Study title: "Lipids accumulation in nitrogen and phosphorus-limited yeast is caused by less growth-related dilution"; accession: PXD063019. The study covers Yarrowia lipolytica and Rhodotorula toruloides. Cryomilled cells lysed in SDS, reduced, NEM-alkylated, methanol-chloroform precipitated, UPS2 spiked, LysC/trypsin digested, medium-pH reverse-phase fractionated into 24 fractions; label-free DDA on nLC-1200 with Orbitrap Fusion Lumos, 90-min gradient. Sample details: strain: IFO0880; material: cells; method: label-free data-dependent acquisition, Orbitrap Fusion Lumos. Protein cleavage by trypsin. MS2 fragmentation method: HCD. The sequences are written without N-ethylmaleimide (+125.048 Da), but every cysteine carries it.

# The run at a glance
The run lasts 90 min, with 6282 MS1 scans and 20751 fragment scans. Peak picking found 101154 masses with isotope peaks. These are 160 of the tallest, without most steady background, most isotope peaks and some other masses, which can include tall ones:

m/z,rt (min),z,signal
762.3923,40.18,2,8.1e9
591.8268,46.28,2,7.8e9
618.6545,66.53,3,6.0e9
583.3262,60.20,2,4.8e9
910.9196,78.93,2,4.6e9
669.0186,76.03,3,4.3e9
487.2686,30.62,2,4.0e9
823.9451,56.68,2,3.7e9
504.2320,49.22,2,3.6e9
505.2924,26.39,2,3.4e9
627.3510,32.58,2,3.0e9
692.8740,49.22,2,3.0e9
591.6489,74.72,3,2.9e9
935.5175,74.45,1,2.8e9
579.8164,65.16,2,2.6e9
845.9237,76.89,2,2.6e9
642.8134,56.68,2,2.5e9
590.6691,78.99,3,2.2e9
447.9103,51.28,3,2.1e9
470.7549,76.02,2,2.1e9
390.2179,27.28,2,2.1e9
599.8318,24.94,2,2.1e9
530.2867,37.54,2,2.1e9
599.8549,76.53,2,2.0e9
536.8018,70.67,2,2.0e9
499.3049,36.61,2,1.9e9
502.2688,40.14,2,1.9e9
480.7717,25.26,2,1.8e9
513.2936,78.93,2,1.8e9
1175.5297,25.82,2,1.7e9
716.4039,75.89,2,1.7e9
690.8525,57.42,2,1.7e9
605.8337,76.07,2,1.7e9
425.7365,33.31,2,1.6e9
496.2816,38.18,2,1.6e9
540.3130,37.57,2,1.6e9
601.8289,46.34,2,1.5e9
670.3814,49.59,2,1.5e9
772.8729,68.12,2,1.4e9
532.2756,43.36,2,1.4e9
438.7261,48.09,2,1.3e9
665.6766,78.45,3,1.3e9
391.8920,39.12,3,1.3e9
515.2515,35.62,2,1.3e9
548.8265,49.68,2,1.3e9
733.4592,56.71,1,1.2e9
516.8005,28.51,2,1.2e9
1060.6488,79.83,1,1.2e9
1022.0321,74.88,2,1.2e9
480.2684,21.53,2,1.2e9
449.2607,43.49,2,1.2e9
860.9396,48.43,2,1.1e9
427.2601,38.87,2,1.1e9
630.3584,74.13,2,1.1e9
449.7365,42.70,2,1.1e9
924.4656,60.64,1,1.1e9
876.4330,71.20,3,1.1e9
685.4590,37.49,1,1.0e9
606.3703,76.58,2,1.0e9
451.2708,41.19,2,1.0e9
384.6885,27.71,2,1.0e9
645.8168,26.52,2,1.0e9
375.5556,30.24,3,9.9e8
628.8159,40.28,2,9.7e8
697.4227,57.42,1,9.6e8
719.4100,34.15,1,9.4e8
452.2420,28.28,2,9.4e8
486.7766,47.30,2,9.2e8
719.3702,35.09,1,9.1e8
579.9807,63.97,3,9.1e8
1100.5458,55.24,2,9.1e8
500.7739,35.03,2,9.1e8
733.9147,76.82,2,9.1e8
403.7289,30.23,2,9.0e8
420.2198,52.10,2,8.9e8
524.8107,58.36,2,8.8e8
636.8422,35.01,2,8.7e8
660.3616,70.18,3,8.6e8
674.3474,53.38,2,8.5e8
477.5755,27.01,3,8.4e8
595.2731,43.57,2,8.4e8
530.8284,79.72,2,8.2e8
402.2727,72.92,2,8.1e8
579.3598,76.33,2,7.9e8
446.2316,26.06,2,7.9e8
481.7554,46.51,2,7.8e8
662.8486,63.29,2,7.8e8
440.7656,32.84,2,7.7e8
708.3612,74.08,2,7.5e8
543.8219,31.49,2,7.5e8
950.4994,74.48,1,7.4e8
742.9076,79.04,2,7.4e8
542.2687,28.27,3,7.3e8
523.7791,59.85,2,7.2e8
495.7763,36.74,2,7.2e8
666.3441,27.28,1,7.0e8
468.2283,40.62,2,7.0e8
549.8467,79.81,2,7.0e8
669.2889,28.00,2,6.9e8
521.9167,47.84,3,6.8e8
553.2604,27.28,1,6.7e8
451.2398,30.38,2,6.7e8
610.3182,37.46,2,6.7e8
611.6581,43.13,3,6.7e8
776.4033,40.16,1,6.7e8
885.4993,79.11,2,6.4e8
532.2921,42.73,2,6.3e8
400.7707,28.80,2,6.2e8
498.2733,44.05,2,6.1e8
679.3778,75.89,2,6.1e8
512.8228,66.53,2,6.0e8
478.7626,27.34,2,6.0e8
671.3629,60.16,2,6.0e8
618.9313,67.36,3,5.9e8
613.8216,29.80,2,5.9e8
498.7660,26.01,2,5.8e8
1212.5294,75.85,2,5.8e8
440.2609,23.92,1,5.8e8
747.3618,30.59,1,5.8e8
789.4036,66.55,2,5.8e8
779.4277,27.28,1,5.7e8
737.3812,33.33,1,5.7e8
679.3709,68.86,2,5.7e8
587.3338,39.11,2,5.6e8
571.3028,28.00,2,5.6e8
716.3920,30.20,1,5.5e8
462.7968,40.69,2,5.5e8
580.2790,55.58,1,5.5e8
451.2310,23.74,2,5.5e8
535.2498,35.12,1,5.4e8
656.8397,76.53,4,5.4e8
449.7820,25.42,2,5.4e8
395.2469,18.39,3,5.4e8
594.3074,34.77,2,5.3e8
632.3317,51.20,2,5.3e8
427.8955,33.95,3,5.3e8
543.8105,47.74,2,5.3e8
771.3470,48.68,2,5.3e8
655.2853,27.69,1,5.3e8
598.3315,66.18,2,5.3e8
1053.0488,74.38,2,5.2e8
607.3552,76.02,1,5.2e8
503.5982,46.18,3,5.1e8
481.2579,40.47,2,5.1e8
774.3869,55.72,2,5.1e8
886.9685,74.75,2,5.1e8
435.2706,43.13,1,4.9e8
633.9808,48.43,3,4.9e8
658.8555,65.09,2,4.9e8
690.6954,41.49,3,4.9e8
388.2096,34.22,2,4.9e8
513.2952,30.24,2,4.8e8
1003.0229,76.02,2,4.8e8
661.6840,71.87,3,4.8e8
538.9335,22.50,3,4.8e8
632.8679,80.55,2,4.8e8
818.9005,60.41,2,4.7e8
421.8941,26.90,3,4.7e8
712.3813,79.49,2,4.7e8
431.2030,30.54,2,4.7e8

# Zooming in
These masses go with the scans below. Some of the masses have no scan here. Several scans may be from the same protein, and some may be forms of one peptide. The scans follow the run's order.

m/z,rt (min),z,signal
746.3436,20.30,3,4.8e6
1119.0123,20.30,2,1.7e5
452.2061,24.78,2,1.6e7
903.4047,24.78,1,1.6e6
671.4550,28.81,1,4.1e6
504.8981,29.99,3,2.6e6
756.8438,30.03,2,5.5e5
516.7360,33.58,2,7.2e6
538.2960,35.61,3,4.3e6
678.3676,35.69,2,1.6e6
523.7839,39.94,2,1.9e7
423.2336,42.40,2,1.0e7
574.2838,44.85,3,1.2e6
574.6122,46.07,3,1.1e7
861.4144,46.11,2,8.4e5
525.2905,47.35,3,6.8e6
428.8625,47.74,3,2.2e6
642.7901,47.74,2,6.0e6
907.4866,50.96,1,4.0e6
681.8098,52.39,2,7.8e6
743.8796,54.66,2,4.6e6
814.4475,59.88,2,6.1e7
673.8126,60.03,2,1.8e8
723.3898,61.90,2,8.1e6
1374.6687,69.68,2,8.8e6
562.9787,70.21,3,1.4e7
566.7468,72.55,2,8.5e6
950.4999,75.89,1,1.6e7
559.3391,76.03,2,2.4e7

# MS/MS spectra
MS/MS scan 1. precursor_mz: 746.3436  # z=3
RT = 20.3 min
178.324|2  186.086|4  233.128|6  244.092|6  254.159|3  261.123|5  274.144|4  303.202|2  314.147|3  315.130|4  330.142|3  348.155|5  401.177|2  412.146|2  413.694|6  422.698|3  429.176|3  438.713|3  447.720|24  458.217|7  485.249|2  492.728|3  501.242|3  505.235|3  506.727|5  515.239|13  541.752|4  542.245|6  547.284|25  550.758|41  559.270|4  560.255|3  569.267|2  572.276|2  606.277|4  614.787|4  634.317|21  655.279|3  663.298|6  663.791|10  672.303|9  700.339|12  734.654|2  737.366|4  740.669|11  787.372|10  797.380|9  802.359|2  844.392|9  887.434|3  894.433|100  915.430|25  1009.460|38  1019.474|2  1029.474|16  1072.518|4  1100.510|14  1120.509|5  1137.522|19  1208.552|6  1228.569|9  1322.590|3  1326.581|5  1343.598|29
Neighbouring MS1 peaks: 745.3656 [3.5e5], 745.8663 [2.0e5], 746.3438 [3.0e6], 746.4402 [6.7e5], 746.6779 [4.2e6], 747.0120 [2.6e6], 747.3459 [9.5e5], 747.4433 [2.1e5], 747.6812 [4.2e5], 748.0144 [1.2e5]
Annotation: 186.086 (AN internal) | 233.128 (PY-CO internal) | 244.092 (QD internal) | 254.159 (b2) | 261.123 (PY internal) | 274.144 (y5++) | 314.147 (NAQ internal) | 315.130 (AQD internal) | 330.142 (SGAN internal) | 348.155 (PYS internal) | 413.694 (b9-H2O++) | 422.698 (b9++) | 429.176 (NAQD internal) | 438.713 (y8-H2O++) | 447.720 (y8++) | 458.217 (b10++) | 485.249 (b5) | 505.235 (y9++) | 506.727 (b11-NH3++) | 515.239 (b11++) | 541.752 (b12-H2O++) | 542.245 (b12-NH3++) | 547.284 (y5) | 550.758 (b12++) | 560.255 (y10-H2O++) | 569.267 (y10++) | 572.276 (b6) | 606.277 (b13-NH3++) | 614.787 (b13++) | 634.317 (y6) | 663.298 (b14-H2O++) | 663.791 (b14-NH3++) | 672.303 (b14++) | 700.339 (b7) | 740.669 (precursor-NH3+++) | 787.372 (b8) | 797.380 (y7) | 802.359 (b16++) | 844.392 (b9) | 887.434 (a10) | 894.433 (y8) | 915.430 (b10) | 1009.460 (y9) | 1029.474 (b11) | 1072.518 (a12) | 1100.510 (b12) | 1137.522 (y10) | 1208.552 (y11) | 1228.569 (b13) | 1322.590 (y12) | 1326.581 (b14-NH3) | 1343.598 (b14)
Ranking:
* RPSGSSQSGANAQDPYSPTSSR: almost certain
Source protein: BY PROTMAP: gi|472582002|gb|EMS19710.1| Rho GTPase-activating protein [Rhodosporidium toruloides NP11] gi|647395051|emb|CDR36287.1| RHTO0S01e18338g1_1 [Rhodosporidium toruloides] (FGENESH: predicted gene_1.828, A0A0K3C8L7)

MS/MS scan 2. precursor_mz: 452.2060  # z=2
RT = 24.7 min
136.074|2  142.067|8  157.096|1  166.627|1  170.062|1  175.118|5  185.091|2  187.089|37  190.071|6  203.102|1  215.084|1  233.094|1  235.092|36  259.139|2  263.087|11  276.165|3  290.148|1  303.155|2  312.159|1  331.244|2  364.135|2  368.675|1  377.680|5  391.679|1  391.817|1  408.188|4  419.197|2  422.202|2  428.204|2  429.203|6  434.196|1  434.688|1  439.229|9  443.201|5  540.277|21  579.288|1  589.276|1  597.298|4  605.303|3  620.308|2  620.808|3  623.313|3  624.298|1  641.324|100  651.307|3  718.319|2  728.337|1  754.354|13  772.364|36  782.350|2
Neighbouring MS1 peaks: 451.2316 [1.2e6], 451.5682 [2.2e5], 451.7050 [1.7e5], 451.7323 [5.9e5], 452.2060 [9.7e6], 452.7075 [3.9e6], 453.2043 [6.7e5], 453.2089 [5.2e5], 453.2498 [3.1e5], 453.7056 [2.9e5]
Annotation: 136.074 (imm(Y)) | 175.118 (y1) | 185.091 (TT-H2O internal) | 203.102 (TT internal) | 215.084 (MT-H2O internal) | 233.094 (MT internal) | 235.092 (a2) | 259.139 (y2-NH3) | 263.087 (b2) | 276.165 (y2) | 312.159 (y5-H2O++) | 364.135 (b3) | 377.680 (y6-H2O++) | 422.202 (y3-NH3) | 439.229 (y3) | 443.201 (precursor-H2O++) | 540.277 (y4) | 623.313 (y5-H2O) | 624.298 (y5-NH3) | 641.324 (y5) | 754.354 (y6-H2O) | 772.364 (y6)
Ranking:
* MMTTYTR: almost certain
Source protein: BY PROTMAP: gi|472583864|gb|EMS21480.1| Ras GTPase-activating protein [Rhodosporidium toruloides NP11] gi|647403649|emb|CDR49740.1| RHTO0S31e00562g1_1 [Rhodosporidium toruloides] (FGENESH: predicted gene_16.47, A0A0K3CRN1)

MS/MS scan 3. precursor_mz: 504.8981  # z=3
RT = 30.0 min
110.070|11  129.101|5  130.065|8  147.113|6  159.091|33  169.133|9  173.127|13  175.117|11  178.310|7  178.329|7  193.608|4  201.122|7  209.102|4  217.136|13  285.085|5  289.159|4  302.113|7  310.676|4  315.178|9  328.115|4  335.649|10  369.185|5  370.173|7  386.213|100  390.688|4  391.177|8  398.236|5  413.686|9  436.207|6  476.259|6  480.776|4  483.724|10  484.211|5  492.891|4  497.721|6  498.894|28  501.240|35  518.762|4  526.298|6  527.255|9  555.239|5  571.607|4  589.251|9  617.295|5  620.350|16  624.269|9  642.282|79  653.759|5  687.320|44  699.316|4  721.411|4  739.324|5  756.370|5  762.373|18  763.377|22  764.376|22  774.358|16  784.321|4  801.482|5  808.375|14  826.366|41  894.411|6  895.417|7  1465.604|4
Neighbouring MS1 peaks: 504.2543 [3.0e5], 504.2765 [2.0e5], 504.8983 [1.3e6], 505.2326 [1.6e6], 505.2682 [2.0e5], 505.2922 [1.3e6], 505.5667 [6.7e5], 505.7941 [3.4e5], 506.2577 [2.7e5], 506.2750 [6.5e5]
Annotation: 159.091 (imm(W)) | 175.117 (y1) | 193.608 (y3++) | 289.159 (y2) | 302.113 (WD internal) | 315.178 (b3) | 328.115 (PDD internal) | 335.649 (y5-NH3++) | 369.185 (y3-NH3) | 370.173 (b7++) | 386.213 (y3) | 413.686 (b8++) | 436.207 (y7++) | 484.211 (y4-NH3) | 497.721 (b9-H2O++) | 498.894 (precursor-H2O+++) | 501.240 (y4) | 527.255 (b5) | 555.239 (b10-H2O++) | 624.269 (b6-H2O) | 642.282 (b6) | 687.320 (y5) | 739.324 (b7) | 774.358 (y6) | 826.366 (b8)
Ranking:
* SARPDDPSWDPNR: almost certain
Source protein: Glutathione hydrolase (FGENESH: predicted gene_11.133, A0A0K3CRJ7)

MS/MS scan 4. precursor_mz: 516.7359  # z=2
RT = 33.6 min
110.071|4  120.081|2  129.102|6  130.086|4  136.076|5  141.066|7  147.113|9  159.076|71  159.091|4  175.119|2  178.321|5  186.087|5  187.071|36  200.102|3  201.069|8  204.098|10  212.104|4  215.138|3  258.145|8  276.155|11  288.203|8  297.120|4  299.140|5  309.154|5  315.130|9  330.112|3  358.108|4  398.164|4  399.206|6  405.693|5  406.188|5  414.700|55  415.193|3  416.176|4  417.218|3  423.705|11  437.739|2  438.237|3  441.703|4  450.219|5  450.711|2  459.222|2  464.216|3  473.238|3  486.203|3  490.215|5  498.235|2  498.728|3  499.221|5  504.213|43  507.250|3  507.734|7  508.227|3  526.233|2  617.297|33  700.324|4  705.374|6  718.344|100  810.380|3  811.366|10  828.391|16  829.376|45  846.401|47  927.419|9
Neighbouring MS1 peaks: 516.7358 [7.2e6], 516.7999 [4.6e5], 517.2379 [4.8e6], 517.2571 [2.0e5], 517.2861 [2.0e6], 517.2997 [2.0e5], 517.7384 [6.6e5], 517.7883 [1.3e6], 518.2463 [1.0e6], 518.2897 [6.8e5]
Annotation: 129.102 (y1-H2O) | 130.086 (y1-NH3) | 147.113 (y1) | 159.076 (a2) | 187.071 (b2) | 200.102 (AQ internal) | 215.138 (TL internal) | 258.145 (y2-H2O) | 276.155 (y2) | 297.120 (b3-H2O) | 309.154 (y4++) | 315.130 (b3) | 330.112 (CE-CO internal) | 358.108 (CE internal) | 398.164 (b4-H2O) | 414.700 (y6-H2O++) | 415.193 (y6-NH3++) | 416.176 (b4) | 423.705 (y6++) | 450.219 (y7-H2O++) | 450.711 (y7-NH3++) | 459.222 (y7++) | 486.203 (y3-H2O) | 504.213 (y3) | 507.734 (precursor-H2O++) | 508.227 (precursor-NH3++) | 617.297 (y4) | 718.344 (y5) | 828.391 (y6-H2O) | 829.376 (y6-NH3) | 846.401 (y6)
Ranking:
* DAQTLCEK: more likely than not
* DAQTICEK: less likely
Source protein: RHTO0S02e08504g1_1 (RHTO0S_02e08504g, A0A061AIH2)

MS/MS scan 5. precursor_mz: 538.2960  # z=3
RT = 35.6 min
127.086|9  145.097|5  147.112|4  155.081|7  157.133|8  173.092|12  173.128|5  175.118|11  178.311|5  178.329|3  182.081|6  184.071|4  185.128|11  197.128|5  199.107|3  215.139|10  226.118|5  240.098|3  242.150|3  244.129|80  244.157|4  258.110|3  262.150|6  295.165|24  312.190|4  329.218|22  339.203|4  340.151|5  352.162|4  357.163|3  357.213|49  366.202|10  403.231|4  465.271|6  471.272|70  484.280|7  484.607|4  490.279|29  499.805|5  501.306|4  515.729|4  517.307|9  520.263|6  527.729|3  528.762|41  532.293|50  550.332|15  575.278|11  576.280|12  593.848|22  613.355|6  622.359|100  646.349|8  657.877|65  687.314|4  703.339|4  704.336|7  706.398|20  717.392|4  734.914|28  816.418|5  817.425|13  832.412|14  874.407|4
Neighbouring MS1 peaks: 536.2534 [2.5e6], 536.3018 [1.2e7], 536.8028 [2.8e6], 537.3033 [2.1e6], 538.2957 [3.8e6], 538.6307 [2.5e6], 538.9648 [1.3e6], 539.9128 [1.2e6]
Annotation: 175.118 (y1) | 184.071 (b3-H2O) | 226.118 (GPA internal) | 352.162 (b5-H2O) | 471.272 (y14+++) | 490.279 (y15+++) | 499.805 (y9++) | 532.293 (precursor-H2O+++) | 550.332 (y10++) | 593.848 (y11++) | 613.355 (y12-H2O++) | 622.359 (y12++) | 657.877 (y13++) | 706.398 (y14++) | 734.914 (y15++)
Ranking:
* GSGPAGSTLTTRPAAIR: almost certain
Source protein: Proteophosphoglycan ppg4 (FGENESH: predicted gene_3.52, A0A0K3CB23)

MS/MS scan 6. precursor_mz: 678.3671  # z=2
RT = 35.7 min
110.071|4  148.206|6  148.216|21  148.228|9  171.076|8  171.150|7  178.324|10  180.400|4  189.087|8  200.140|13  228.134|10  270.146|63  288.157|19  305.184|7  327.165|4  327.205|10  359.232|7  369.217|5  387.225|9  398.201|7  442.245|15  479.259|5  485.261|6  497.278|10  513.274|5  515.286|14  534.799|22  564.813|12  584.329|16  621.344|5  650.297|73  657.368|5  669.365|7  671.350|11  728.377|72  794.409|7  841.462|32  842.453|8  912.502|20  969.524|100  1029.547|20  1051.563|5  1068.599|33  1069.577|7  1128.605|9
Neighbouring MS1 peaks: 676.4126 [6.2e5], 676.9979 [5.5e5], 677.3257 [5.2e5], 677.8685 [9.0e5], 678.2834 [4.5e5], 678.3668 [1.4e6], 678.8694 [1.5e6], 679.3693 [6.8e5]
Annotation: 110.071 (imm(H)) | 171.076 (b2-H2O) | 189.087 (b2) | 228.134 (VGA internal) | 270.146 (b3-H2O) | 288.157 (b3) | 305.184 (y3) | 327.205 (VVGA internal) | 359.232 (a4) | 369.217 (b4-H2O) | 387.225 (b4) | 442.245 (y4) | 485.261 (y11++) | 497.278 (b6-H2O) | 513.274 (y5) | 515.286 (b6) | 534.799 (y12++) | 584.329 (y13++) | 669.365 (precursor-H2O++) | 671.350 (y7) | 728.377 (y8) | 841.462 (y9) | 912.502 (y10) | 969.524 (y11) | 1051.563 (b12) | 1068.599 (y12)
Ranking:
* STVVGAIGSAAHASK: almost certain
Source protein: RHTO0S04e09758g1_1 (RHTO0S_04e09758g, A0A061AQ89)

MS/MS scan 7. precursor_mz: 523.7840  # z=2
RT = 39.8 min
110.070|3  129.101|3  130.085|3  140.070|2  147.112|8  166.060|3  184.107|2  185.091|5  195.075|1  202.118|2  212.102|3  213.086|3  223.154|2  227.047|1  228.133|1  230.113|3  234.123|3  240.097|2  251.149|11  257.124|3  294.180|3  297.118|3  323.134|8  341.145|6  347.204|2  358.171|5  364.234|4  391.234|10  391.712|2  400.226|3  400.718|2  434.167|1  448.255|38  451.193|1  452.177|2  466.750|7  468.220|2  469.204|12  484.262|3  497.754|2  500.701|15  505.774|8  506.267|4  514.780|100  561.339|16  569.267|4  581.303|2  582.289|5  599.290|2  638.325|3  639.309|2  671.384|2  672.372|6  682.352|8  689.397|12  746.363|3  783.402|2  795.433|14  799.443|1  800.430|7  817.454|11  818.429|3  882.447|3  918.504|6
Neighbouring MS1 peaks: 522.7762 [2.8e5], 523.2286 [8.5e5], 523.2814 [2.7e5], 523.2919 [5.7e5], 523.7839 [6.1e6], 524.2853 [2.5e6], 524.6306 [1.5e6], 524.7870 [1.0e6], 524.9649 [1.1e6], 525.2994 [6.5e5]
Annotation: 129.101 (y1-H2O) | 130.085 (y1-NH3) | 147.112 (y1) | 202.118 (a2) | 212.102 (b2-H2O) | 213.086 (b2-NH3) | 230.113 (b2) | 257.124 (QQ internal) | 294.180 (y2) | 341.145 (b3-NH3) | 358.171 (b3) | 391.234 (y3) | 400.718 (y7-NH3++) | 448.255 (y4) | 468.220 (b4-H2O) | 469.204 (b4-NH3) | 514.780 (precursor-H2O++) | 561.339 (y5) | 581.303 (b5-H2O) | 582.289 (b5-NH3) | 638.325 (b6-H2O) | 639.309 (b6-NH3) | 672.372 (y6-NH3) | 689.397 (y6) | 800.430 (y7-NH3) | 817.454 (y7) | 882.447 (b8-H2O) | 918.504 (y8)
Ranking:
* QTQQLGPFK: almost certain
Source protein: BY PROTMAP: gi|472583864|gb|EMS21480.1| Ras GTPase-activating protein [Rhodosporidium toruloides NP11] gi|647403649|emb|CDR49740.1| RHTO0S31e00562g1_1 [Rhodosporidium toruloides] (FGENESH: predicted gene_16.47, A0A0K3CRN1)

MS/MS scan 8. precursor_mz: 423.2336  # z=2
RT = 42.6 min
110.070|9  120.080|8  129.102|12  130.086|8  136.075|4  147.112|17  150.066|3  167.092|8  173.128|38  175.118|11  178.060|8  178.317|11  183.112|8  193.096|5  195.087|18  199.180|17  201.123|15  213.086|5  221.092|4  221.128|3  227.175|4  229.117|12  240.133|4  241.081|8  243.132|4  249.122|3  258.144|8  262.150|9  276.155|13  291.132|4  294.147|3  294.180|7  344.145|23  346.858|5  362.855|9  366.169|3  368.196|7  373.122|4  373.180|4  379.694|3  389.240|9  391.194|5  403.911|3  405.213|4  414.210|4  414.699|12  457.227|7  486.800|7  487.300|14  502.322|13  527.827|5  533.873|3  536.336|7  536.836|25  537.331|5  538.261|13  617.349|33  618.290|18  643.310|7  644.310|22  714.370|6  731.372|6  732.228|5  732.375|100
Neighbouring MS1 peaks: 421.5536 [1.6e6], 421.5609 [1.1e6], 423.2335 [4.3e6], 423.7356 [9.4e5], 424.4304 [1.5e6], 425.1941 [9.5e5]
Annotation: 129.102 (y1-H2O) | 130.086 (y1-NH3) | 147.112 (y1) | 201.123 (a2) | 229.117 (b2) | 258.144 (y2-H2O) | 276.155 (y2) | 344.145 (b3) | 389.240 (y3) | 457.227 (b4) | 502.322 (y4) | 617.349 (y5) | 714.370 (y6-H2O) | 732.375 (y6)
Ranking:
* IDDLLEK: almost certain
Source protein: BY PROTMAP: gi|472583864|gb|EMS21480.1| Ras GTPase-activating protein [Rhodosporidium toruloides NP11] gi|647403649|emb|CDR49740.1| RHTO0S31e00562g1_1 [Rhodosporidium toruloides] (FGENESH: predicted gene_16.47, A0A0K3CRN1)

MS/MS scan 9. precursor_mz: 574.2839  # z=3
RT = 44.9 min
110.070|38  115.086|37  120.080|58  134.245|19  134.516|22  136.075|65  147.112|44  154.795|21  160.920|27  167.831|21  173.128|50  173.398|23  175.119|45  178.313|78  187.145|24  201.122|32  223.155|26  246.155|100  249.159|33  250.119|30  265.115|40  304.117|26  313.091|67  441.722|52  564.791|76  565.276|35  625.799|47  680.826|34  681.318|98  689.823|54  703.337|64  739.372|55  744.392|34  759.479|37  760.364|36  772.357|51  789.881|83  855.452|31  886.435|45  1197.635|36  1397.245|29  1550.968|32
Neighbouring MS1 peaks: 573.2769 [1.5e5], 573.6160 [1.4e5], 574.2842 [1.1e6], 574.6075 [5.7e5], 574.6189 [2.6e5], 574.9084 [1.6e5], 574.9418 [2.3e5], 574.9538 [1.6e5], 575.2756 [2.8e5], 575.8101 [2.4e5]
Annotation: 110.070 (imm(H)) | 115.086 (a2) | 120.080 (imm(F)) | 136.075 (imm(Y)) | 173.128 (TV-CO internal) | 175.119 (y1) | 201.122 (TV internal) | 246.155 (y2) | 265.115 (YT internal) | 625.799 (y10++) | 680.826 (b12++) | 681.318 (y11-NH3++) | 689.823 (y11++) | 739.372 (y12++) | 772.357 (y6) | 789.881 (y13++)
Ranking:
* AATVQLNNHFYTDAR: almost certain
Source protein: RHTO0S04e09758g1_1 (RHTO0S_04e09758g, A0A061AQ89)

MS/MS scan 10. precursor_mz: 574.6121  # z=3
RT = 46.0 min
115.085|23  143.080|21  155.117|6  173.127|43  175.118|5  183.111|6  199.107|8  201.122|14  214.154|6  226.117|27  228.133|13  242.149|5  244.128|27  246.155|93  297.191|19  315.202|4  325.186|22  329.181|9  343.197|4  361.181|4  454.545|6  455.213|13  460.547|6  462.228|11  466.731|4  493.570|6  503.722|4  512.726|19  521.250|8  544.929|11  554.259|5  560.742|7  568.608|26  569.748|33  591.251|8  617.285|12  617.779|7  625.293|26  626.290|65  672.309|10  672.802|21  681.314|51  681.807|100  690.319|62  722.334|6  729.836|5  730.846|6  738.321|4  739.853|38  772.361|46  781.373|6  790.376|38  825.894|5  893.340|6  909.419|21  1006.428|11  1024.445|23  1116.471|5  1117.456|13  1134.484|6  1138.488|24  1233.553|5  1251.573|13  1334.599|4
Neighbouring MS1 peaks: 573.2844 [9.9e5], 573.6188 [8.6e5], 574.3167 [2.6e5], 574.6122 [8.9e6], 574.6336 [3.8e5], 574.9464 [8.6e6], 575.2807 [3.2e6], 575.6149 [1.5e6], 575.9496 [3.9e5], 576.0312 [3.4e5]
Against scan 9, the neutral mass is about 0.98 Da heavier. The peaks in common include scan 9's y1, y2 and y6. Shifted by that mass, divided by the ion's charge: that scan's y10++ to 626.290, y11++ to 690.319, y12++ to 739.853, y13++ to 790.376.
Annotation: 115.085 (a2) | 143.080 (b2) | 173.127 (TV-CO internal) | 175.118 (y1) | 183.111 (TV-H2O internal) | 201.122 (TV internal) | 214.154 (QL-CO internal) | 226.117 (b3-H2O) | 228.133 (VQ internal) | 242.149 (QL internal) | 244.128 (b3) | 246.155 (y2) | 315.202 (a4) | 325.186 (b4-H2O) | 329.181 (TVQ internal) | 343.197 (b4) | 361.181 (y3) | 455.213 (y7++) | 462.228 (y4) | 466.731 (b9-H2O++) | 493.570 (y12+++) | 503.722 (y8-H2O++) | 512.726 (y8++) | 560.742 (y9-H2O++) | 568.608 (precursor-H2O+++) | 569.748 (y9++) | 617.285 (y10-H2O++) | 617.779 (y10-NH3++) | 625.293 (y5) | 626.290 (y10++) | 681.314 (y11-H2O++) | 681.807 (y11-NH3++) | 690.319 (y11++) | 729.836 (b13-H2O++) | 730.846 (y12-H2O++) | 739.853 (y12++) | 772.361 (y6) | 781.373 (y13-H2O++) | 790.376 (y13++) | 825.894 (y14++) | 909.419 (y7) | 1006.428 (y8-H2O) | 1024.445 (y8) | 1138.488 (y9) | 1233.553 (y10-H2O) | 1251.573 (y10)
Ranking:
* AATVQLNN[+0.9840]HFYTDAR: almost certain
Source protein: RHTO0S04e09758g1_1 (RHTO0S_04e09758g, A0A061AQ89)

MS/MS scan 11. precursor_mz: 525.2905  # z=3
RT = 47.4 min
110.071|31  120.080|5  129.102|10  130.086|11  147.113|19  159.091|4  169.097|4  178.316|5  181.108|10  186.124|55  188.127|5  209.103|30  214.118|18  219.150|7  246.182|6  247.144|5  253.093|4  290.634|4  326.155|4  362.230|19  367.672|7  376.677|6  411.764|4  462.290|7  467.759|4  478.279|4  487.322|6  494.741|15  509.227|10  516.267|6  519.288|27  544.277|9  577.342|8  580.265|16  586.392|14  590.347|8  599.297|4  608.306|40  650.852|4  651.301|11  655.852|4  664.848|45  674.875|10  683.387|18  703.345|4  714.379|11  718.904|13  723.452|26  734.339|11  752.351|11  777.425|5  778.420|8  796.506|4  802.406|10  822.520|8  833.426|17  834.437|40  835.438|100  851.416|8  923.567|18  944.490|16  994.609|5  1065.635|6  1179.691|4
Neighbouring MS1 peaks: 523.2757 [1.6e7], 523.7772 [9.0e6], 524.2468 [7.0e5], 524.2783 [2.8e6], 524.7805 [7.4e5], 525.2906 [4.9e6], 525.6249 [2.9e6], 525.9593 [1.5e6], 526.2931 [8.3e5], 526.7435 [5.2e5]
Annotation: 110.071 (imm(H)) | 129.102 (y1-H2O) | 130.086 (y1-NH3) | 147.113 (y1) | 159.091 (imm(W)) | 181.108 (a2) | 209.103 (b2) | 246.182 (y2) | 290.634 (b5++) | 326.155 (b6++) | 362.230 (y6++) | 367.672 (b7-H2O++) | 376.677 (b7++) | 411.764 (y7++) | 462.290 (y8++) | 478.279 (HVQL internal) | 487.322 (y4) | 494.741 (b9++) | 509.227 (b4) | 519.288 (precursor-H2O+++) | 544.277 (b10++) | 580.265 (b5) | 586.392 (y5) | 590.347 (y11++) | 599.297 (b11-H2O++) | 608.306 (b11++) | 651.301 (b6) | 664.848 (b12++) | 674.875 (y12-NH3++) | 683.387 (y12++) | 714.379 (b13++) | 718.904 (y13++) | 723.452 (y6) | 734.339 (b7-H2O) | 752.351 (b7) | 822.520 (y7) | 851.416 (b8) | 923.567 (y8) | 994.609 (y9) | 1065.635 (y10) | 1179.691 (y11)
Ranking:
* HAWNAATVHVQLVK: almost certain
Source protein: Proteophosphoglycan ppg4 (FGENESH: predicted gene_9.28, A0A0K3CNS6)

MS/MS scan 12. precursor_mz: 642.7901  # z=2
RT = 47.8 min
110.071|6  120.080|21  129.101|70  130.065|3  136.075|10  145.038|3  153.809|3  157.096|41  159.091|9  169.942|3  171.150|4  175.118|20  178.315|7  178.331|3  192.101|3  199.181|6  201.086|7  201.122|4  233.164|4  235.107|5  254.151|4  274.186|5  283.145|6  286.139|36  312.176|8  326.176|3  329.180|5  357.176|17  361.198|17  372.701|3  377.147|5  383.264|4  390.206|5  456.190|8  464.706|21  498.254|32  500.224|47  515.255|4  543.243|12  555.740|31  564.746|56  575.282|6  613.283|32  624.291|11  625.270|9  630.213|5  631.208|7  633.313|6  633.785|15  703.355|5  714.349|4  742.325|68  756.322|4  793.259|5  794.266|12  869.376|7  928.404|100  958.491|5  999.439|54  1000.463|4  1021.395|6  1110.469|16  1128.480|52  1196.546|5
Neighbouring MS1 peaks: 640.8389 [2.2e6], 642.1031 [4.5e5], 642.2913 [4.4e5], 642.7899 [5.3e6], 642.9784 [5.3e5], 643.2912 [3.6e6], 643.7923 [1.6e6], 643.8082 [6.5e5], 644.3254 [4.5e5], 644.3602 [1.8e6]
Annotation: 110.071 (imm(H)) | 129.101 (a2) | 157.096 (b2) | 159.091 (imm(W)) | 175.118 (y1) | 201.086 (EA internal) | 286.139 (b3) | 329.180 (a4) | 357.176 (b4) | 361.198 (y2) | 456.190 (y6-NH3++) | 464.706 (y6++) | 498.254 (y3) | 500.224 (y7++) | 555.740 (b9++) | 564.746 (y8++) | 613.283 (y4) | 633.785 (precursor-H2O++) | 742.325 (y5) | 928.404 (y6) | 999.439 (y7) | 1110.469 (b9) | 1128.480 (y8)
Ranking:
* GVEAWEDHWR: almost certain
Source protein: Proteophosphoglycan ppg4 (FGENESH: predicted gene_9.28, A0A0K3CNS6)

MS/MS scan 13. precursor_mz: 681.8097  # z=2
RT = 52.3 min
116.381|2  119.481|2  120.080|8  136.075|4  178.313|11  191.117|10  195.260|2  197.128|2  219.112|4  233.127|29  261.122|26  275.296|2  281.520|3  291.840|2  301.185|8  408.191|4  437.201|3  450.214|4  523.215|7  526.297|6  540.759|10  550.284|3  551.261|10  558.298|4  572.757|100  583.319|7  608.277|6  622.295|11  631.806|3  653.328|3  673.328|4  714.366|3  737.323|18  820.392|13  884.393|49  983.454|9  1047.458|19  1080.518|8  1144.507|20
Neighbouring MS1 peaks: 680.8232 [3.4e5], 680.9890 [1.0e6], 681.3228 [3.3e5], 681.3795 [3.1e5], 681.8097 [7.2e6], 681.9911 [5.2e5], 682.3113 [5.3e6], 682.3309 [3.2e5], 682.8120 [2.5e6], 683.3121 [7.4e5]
Annotation: 120.080 (imm(F)) | 136.075 (imm(Y)) | 191.117 (a2) | 219.112 (b2) | 233.127 (PY-CO internal) | 261.122 (PY internal) | 408.191 (PYF internal) | 450.214 (y3) | 523.215 (PYFD internal) | 540.759 (y9-CH4SO++) | 551.261 (y4) | 558.298 (y5-CH4SO) | 572.757 (y9++) | 608.277 (y10++) | 622.295 (y5) | 673.328 (y6-CH4SO) | 737.323 (y6) | 820.392 (y7-CH4SO) | 884.393 (y7) | 983.454 (y8-CH4SO) | 1047.458 (y8) | 1144.507 (y9)
Ranking:
* FAPYFDATM[+15.9949]QR: almost certain
Source protein: RHTO0S04e09758g1_1 (RHTO0S_04e09758g, A0A061AQ89)

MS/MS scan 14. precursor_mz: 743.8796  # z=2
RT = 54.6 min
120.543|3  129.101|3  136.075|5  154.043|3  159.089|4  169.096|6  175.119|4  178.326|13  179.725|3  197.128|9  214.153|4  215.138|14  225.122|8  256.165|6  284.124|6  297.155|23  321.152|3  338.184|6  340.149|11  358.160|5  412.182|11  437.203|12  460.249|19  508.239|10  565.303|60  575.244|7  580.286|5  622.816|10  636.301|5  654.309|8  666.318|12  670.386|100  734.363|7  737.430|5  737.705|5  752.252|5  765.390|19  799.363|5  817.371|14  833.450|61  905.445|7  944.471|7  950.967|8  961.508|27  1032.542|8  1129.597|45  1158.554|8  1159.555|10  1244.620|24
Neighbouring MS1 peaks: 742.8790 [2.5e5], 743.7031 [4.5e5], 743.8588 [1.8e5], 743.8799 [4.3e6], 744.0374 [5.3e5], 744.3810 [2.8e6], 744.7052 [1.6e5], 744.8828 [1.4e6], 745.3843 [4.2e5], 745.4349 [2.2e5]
Annotation: 136.075 (imm(Y)) | 169.096 (PA internal) | 175.119 (y1) | 215.138 (a2) | 225.122 (b2-H2O) | 284.124 (DPA internal) | 297.155 (PAQ internal) | 340.149 (b3-H2O) | 358.160 (b3) | 412.182 (DPAQ internal) | 437.203 (b4-H2O) | 460.249 (y4) | 508.239 (b5-H2O) | 565.303 (y10++) | 622.816 (y11++) | 636.301 (b6-H2O) | 654.309 (b6) | 670.386 (y6) | 799.363 (b7-H2O) | 817.371 (b7) | 833.450 (y7) | 961.508 (y8) | 1032.542 (y9) | 1129.597 (y10) | 1244.620 (y11)
Ranking:
* EIDPAQYPLPTSR: almost certain
Source protein: BY PROTMAP: gi|472582002|gb|EMS19710.1| Rho GTPase-activating protein [Rhodosporidium toruloides NP11] gi|647395051|emb|CDR36287.1| RHTO0S01e18338g1_1 [Rhodosporidium toruloides] (FGENESH: predicted gene_1.828, A0A0K3C8L7)

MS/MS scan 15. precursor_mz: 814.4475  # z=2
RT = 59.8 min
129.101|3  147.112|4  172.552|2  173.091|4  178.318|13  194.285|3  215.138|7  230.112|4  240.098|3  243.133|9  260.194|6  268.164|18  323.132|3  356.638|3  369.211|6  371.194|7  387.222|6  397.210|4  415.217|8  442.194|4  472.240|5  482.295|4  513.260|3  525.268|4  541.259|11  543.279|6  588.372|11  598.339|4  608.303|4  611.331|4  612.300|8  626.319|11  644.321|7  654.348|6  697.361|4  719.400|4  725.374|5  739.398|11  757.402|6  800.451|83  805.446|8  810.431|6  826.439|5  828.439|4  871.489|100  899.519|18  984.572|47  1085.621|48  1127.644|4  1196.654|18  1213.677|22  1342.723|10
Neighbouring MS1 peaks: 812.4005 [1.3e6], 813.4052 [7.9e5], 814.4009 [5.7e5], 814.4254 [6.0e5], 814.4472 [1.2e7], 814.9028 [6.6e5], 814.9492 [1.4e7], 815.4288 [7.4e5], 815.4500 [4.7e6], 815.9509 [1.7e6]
Annotation: 129.101 (y1-H2O) | 147.112 (y1) | 173.091 (b2) | 215.138 (TL internal) | 230.112 (QT internal) | 243.133 (LE internal) | 260.194 (y2) | 268.164 (b3-H2O) | 371.194 (LEQ internal) | 387.222 (a4) | 397.210 (b4-H2O) | 415.217 (b4) | 442.194 (PDTQ internal) | 472.240 (TLEQ internal) | 525.268 (b5-H2O) | 541.259 (PDTQV internal) | 543.279 (b5) | 588.372 (y5) | 598.339 (y11-H2O++) | 626.319 (b6-H2O) | 644.321 (b6) | 654.348 (PDTQVI internal) | 719.400 (y13-H2O++) | 739.398 (b7-H2O) | 757.402 (b7) | 800.451 (y7) | 805.446 (precursor-H2O++) | 810.431 (b8-H2O) | 828.439 (b8) | 871.489 (y8) | 984.572 (y9) | 1085.621 (y10) | 1196.654 (y11-NH3) | 1213.677 (y11) | 1342.723 (y12)
Ranking:
* ATLEQTIAPDTQVIK: almost certain
Source protein: RHTO0S04e09758g1_1 (RHTO0S_04e09758g, A0A061AQ89)

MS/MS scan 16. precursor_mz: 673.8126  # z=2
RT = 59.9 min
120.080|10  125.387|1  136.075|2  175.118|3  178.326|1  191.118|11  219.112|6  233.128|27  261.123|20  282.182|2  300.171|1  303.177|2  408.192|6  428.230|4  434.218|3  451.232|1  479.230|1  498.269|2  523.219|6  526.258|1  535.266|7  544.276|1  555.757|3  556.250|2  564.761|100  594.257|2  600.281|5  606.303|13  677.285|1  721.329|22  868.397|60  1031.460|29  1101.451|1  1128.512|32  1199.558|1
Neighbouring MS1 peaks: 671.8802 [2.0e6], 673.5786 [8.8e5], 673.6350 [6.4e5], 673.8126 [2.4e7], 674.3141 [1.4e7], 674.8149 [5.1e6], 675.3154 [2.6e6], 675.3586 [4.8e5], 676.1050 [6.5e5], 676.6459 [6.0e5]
Against scan 13, this peptide measures about 15.99 Da lighter. Recurring here: that scan's b2. Moved by the same mass: that scan's y3 to 434.218, y4 to 535.266, y5 to 606.303, y6 to 721.329, y7 to 868.397.
Annotation: 120.080 (imm(F)) | 136.075 (imm(Y)) | 175.118 (y1) | 191.118 (a2) | 219.112 (b2) | 233.128 (PY-CO internal) | 261.123 (PY internal) | 303.177 (y2) | 408.192 (PYF internal) | 434.218 (y3) | 451.232 (a4) | 479.230 (b4) | 523.219 (PYFD internal) | 535.266 (y4) | 555.757 (y9-H2O++) | 556.250 (y9-NH3++) | 564.761 (y9++) | 594.257 (PYFDA internal) | 600.281 (y10++) | 606.303 (y5) | 721.329 (y6) | 868.397 (y7) | 1031.460 (y8) | 1128.512 (y9) | 1199.558 (y10)
Ranking:
* FAPYFDATMQR: almost certain
Source protein: RHTO0S04e09758g1_1 (RHTO0S_04e09758g, A0A061AQ89)

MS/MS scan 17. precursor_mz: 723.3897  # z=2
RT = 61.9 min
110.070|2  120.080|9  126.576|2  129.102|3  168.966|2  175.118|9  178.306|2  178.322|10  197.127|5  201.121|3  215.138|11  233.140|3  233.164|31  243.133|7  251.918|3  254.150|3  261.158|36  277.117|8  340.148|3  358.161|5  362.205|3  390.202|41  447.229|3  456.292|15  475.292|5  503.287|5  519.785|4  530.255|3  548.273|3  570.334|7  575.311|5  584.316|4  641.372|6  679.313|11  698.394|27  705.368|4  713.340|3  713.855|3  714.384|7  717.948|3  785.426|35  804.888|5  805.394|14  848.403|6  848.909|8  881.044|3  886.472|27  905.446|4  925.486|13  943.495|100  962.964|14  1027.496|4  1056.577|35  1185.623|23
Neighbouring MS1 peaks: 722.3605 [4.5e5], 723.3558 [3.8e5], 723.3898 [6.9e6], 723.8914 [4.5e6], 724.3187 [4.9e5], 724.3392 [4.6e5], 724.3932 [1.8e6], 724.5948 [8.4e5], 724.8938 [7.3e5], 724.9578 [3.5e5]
Annotation: 120.080 (imm(F)) | 175.118 (y1) | 215.138 (EI-CO internal) | 233.164 (a2) | 243.133 (EI internal) | 261.158 (b2) | 277.117 (FE internal) | 362.205 (a3) | 390.202 (b3) | 456.292 (y4) | 475.292 (a4) | 503.287 (b4) | 519.785 (y11-H2O++) | 570.334 (y5) | 641.372 (y6) | 698.394 (y7) | 714.384 (precursor-H2O++) | 785.426 (y8) | 886.472 (y9) | 925.486 (y10-H2O) | 943.495 (y10) | 1056.577 (y11) | 1185.623 (y12)
Ranking:
* LFEIGTSGANPAIR: almost certain
Source protein: RHTO0S04e09758g1_1 (RHTO0S_04e09758g, A0A061AQ89)

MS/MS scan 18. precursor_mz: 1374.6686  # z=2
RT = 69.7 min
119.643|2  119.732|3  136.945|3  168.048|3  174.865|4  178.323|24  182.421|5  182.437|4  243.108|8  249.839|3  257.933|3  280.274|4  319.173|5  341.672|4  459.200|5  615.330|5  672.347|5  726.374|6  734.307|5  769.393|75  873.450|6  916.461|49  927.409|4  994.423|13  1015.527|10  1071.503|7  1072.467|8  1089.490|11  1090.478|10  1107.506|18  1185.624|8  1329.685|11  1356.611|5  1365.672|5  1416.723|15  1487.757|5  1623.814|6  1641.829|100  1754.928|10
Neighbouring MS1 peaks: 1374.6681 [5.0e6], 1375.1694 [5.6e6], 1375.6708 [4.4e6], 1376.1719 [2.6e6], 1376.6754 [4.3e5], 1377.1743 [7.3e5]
Annotation: 243.108 (b2) | 319.173 (y3) | 459.200 (b4-H2O) | 615.330 (y6) | 672.347 (y7) | 734.307 (b7-H2O) | 769.393 (y8) | 916.461 (y9) | 994.423 (b10) | 1015.527 (y10) | 1089.490 (b11-H2O) | 1090.478 (b11-NH3) | 1107.506 (b11) | 1185.624 (y12) | 1329.685 (y14) | 1365.672 (precursor-H2O++) | 1416.723 (y15) | 1487.757 (y16) | 1623.814 (y18-H2O) | 1641.829 (y18) | 1754.928 (y19)
Ranking:
* NQSFSSTNGALPGASGSGLVFPGPAQGSR: highly likely
Source protein: BY PROTMAP: gi|472582002|gb|EMS19710.1| Rho GTPase-activating protein [Rhodosporidium toruloides NP11] gi|647395051|emb|CDR36287.1| RHTO0S01e18338g1_1 [Rhodosporidium toruloides] (FGENESH: predicted gene_1.828, A0A0K3C8L7)

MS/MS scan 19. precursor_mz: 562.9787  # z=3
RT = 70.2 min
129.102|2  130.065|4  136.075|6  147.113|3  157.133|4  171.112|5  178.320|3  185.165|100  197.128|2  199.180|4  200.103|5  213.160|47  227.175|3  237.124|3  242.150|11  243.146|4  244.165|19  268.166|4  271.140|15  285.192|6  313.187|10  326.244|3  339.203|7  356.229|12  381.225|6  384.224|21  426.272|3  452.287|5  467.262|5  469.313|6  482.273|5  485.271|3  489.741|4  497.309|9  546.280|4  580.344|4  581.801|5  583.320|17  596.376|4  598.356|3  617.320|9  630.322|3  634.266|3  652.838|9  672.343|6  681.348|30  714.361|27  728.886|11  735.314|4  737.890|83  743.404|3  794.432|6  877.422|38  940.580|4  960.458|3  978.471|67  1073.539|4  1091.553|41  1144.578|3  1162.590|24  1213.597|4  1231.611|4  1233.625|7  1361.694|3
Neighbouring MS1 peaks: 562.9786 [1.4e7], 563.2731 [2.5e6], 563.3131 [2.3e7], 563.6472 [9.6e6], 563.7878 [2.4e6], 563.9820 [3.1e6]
Annotation: 129.102 (y1-H2O) | 136.075 (imm(Y)) | 147.113 (y1) | 171.112 (LG internal) | 185.165 (a2) | 199.180 (IL-CO internal) | 200.103 (GAA internal) | 213.160 (b2) | 227.175 (IL internal) | 242.150 (LGA internal) | 244.165 (y2) | 271.140 (GAAA internal) | 313.187 (LGAA internal) | 326.244 (b3) | 381.225 (y3) | 482.273 (y4) | 489.741 (y8++) | 546.280 (y9++) | 581.801 (y10++) | 583.320 (y5) | 596.376 (b7) | 617.320 (y11++) | 652.838 (y12++) | 672.343 (y13-H2O++) | 681.348 (y13++) | 714.361 (y6) | 728.886 (y14-H2O++) | 737.890 (y14++) | 794.432 (y15++) | 877.422 (y7) | 960.458 (y8-H2O) | 978.471 (y8) | 1073.539 (y9-H2O) | 1091.553 (y9) | 1144.578 (y10-H2O) | 1162.590 (y10) | 1233.625 (y11) | 1361.694 (y13)
Ranking:
* VILGAAALTYMTTHPK: almost certain
Source protein: CDP-diacylglycerol--inositol 3-phosphatidyltransferase (FGENESH: predicted gene_7.23, A0A0K3CGT7)

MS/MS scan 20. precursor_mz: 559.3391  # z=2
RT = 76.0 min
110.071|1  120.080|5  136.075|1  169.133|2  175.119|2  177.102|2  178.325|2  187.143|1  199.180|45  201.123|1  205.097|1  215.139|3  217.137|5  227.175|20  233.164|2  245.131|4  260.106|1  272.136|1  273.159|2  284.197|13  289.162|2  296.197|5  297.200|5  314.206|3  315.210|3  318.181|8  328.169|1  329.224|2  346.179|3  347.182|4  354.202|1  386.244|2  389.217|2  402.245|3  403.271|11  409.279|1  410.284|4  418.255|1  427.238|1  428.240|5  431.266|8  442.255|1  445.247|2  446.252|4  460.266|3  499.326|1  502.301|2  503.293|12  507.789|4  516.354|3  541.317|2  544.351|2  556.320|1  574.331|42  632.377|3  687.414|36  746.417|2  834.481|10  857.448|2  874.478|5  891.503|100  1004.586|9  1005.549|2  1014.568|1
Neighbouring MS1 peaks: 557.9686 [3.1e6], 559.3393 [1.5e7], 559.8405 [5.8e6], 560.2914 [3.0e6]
Annotation: 120.080 (imm(F)) | 175.119 (y1) | 177.102 (GF-CO internal) | 187.143 (TL-CO internal) | 199.180 (a2) | 205.097 (GF internal) | 215.139 (TL internal) | 227.175 (b2) | 272.136 (y2-NH3) | 284.197 (b3) | 289.162 (y2) | 318.181 (LGF internal) | 389.217 (GFIA internal) | 402.245 (y3) | 403.271 (a4) | 431.266 (b4) | 446.252 (y8++) | 503.293 (y4) | 516.354 (a5) | 544.351 (b5) | 556.320 (y5-H2O) | 574.331 (y5) | 687.414 (y6) | 834.481 (y7) | 874.478 (y8-NH3) | 891.503 (y8) | 1004.586 (y9)
Ranking:
* LLGFIATLNR: almost certain
Source protein: RHTO0S04e09758g1_1 (RHTO0S_04e09758g, A0A061AQ89)

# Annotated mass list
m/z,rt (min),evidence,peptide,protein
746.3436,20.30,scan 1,RPSGSSQSGANAQDPYSPTSSR,BY PROTMAP: gi|472582002|gb|EMS19710.1| Rho GTPase-activating protein [Rhodosporidium toruloides NP11] gi|647395051|emb|CDR36287.1| RHTO0S01e18338g1_1 [Rhodosporidium toruloides] (A0A0K3C8L7)
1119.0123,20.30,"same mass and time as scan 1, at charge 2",RPSGSSQSGANAQDPYSPTSSR,BY PROTMAP: gi|472582002|gb|EMS19710.1| Rho GTPase-activating protein [Rhodosporidium toruloides NP11] gi|647395051|emb|CDR36287.1| RHTO0S01e18338g1_1 [Rhodosporidium toruloides] (A0A0K3C8L7)
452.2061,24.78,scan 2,MMTTYTR,BY PROTMAP: gi|472583864|gb|EMS21480.1| Ras GTPase-activating protein [Rhodosporidium toruloides NP11] gi|647403649|emb|CDR49740.1| RHTO0S31e00562g1_1 [Rhodosporidium toruloides] (A0A0K3CRN1)
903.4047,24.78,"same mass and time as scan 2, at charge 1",MMTTYTR,BY PROTMAP: gi|472583864|gb|EMS21480.1| Ras GTPase-activating protein [Rhodosporidium toruloides NP11] gi|647403649|emb|CDR49740.1| RHTO0S31e00562g1_1 [Rhodosporidium toruloides] (A0A0K3CRN1)
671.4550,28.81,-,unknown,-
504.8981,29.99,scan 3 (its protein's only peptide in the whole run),SARPDDPSWDPNR,Glutathione hydrolase (A0A0K3CRJ7) (rests on one peptide)
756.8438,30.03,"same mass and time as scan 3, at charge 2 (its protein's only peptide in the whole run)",SARPDDPSWDPNR,Glutathione hydrolase (A0A0K3CRJ7) (rests on one peptide)
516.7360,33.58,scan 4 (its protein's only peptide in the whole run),DAQTLCEK (I or L uncertain),RHTO0S02e08504g1_1 (A0A061AIH2) (rests on one peptide)
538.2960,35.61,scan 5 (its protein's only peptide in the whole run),GSGPAGSTLTTRPAAIR,Proteophosphoglycan ppg4 (A0A0K3CB23) (rests on one peptide)
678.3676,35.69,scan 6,STVVGAIGSAAHASK,RHTO0S04e09758g1_1 (A0A061AQ89)
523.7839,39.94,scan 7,QTQQLGPFK,BY PROTMAP: gi|472583864|gb|EMS21480.1| Ras GTPase-activating protein [Rhodosporidium toruloides NP11] gi|647403649|emb|CDR49740.1| RHTO0S31e00562g1_1 [Rhodosporidium toruloides] (A0A0K3CRN1)
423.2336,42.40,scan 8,IDDLLEK,BY PROTMAP: gi|472583864|gb|EMS21480.1| Ras GTPase-activating protein [Rhodosporidium toruloides NP11] gi|647403649|emb|CDR49740.1| RHTO0S31e00562g1_1 [Rhodosporidium toruloides] (A0A0K3CRN1)
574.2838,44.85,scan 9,AATVQLNNHFYTDAR,RHTO0S04e09758g1_1 (A0A061AQ89)
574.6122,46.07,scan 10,AATVQLNN[+0.9840]HFYTDAR,RHTO0S04e09758g1_1 (A0A061AQ89)
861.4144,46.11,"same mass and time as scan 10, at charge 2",AATVQLNN[+0.9840]HFYTDAR,RHTO0S04e09758g1_1 (A0A061AQ89)
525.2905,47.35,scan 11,HAWNAATVHVQLVK,Proteophosphoglycan ppg4 (A0A0K3CNS6)
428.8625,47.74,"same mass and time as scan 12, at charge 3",GVEAWEDHWR,Proteophosphoglycan ppg4 (A0A0K3CNS6)
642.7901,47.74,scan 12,GVEAWEDHWR,Proteophosphoglycan ppg4 (A0A0K3CNS6)
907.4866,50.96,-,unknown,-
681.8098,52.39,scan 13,FAPYFDATM[+15.9949]QR,RHTO0S04e09758g1_1 (A0A061AQ89)
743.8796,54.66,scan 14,EIDPAQYPLPTSR,BY PROTMAP: gi|472582002|gb|EMS19710.1| Rho GTPase-activating protein [Rhodosporidium toruloides NP11] gi|647395051|emb|CDR36287.1| RHTO0S01e18338g1_1 [Rhodosporidium toruloides] (A0A0K3C8L7)
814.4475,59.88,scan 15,ATLEQTIAPDTQVIK,RHTO0S04e09758g1_1 (A0A061AQ89)
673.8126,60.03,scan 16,FAPYFDATMQR,RHTO0S04e09758g1_1 (A0A061AQ89)
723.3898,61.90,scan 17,LFEIGTSGANPAIR,RHTO0S04e09758g1_1 (A0A061AQ89)
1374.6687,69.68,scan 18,NQSFSSTNGALPGASGSGLVFPGPAQGSR,BY PROTMAP: gi|472582002|gb|EMS19710.1| Rho GTPase-activating protein [Rhodosporidium toruloides NP11] gi|647395051|emb|CDR36287.1| RHTO0S01e18338g1_1 [Rhodosporidium toruloides] (A0A0K3C8L7)
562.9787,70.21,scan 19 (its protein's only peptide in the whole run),VILGAAALTYMTTHPK,CDP-diacylglycerol--inositol 3-phosphatidyltransferase (A0A0K3CGT7) (rests on one peptide)
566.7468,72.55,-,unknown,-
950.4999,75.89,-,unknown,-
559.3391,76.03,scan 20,LLGFIATLNR,RHTO0S04e09758g1_1 (A0A061AQ89)

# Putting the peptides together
- Scans 1, 14 and 18: 3 peptides of BY PROTMAP: gi|472582002|gb|EMS19710.1| Rho GTPase-activating protein [Rhodosporidium toruloides NP11] gi|647395051|emb|CDR36287.1| RHTO0S01e18338g1_1 [Rhodosporidium toruloides] (FGENESH: predicted gene_1.828, A0A0K3C8L7). These scans cover residues 31-81 and 128-140 of its 927 residues.
- Scans 2, 7 and 8: 3 peptides of BY PROTMAP: gi|472583864|gb|EMS21480.1| Ras GTPase-activating protein [Rhodosporidium toruloides NP11] gi|647403649|emb|CDR49740.1| RHTO0S31e00562g1_1 [Rhodosporidium toruloides] (FGENESH: predicted gene_16.47, A0A0K3CRN1). These scans cover residues 198-204, 668-676 and 733-739 of its 771 residues.
- Scans 6, 9, 10, 13, 15, 16, 17 and 20: 6 peptides of RHTO0S04e09758g1_1 (RHTO0S_04e09758g, A0A061AQ89). These scans cover residues 12-41, 46-59, 495-509, 512-522 and 722-731 of its 1096 residues.
- Scans 11 and 12: 2 peptides of Proteophosphoglycan ppg4 (FGENESH: predicted gene_9.28, A0A0K3CNS6). These scans cover residues 511-520 and 533-546 of its 1071 residues.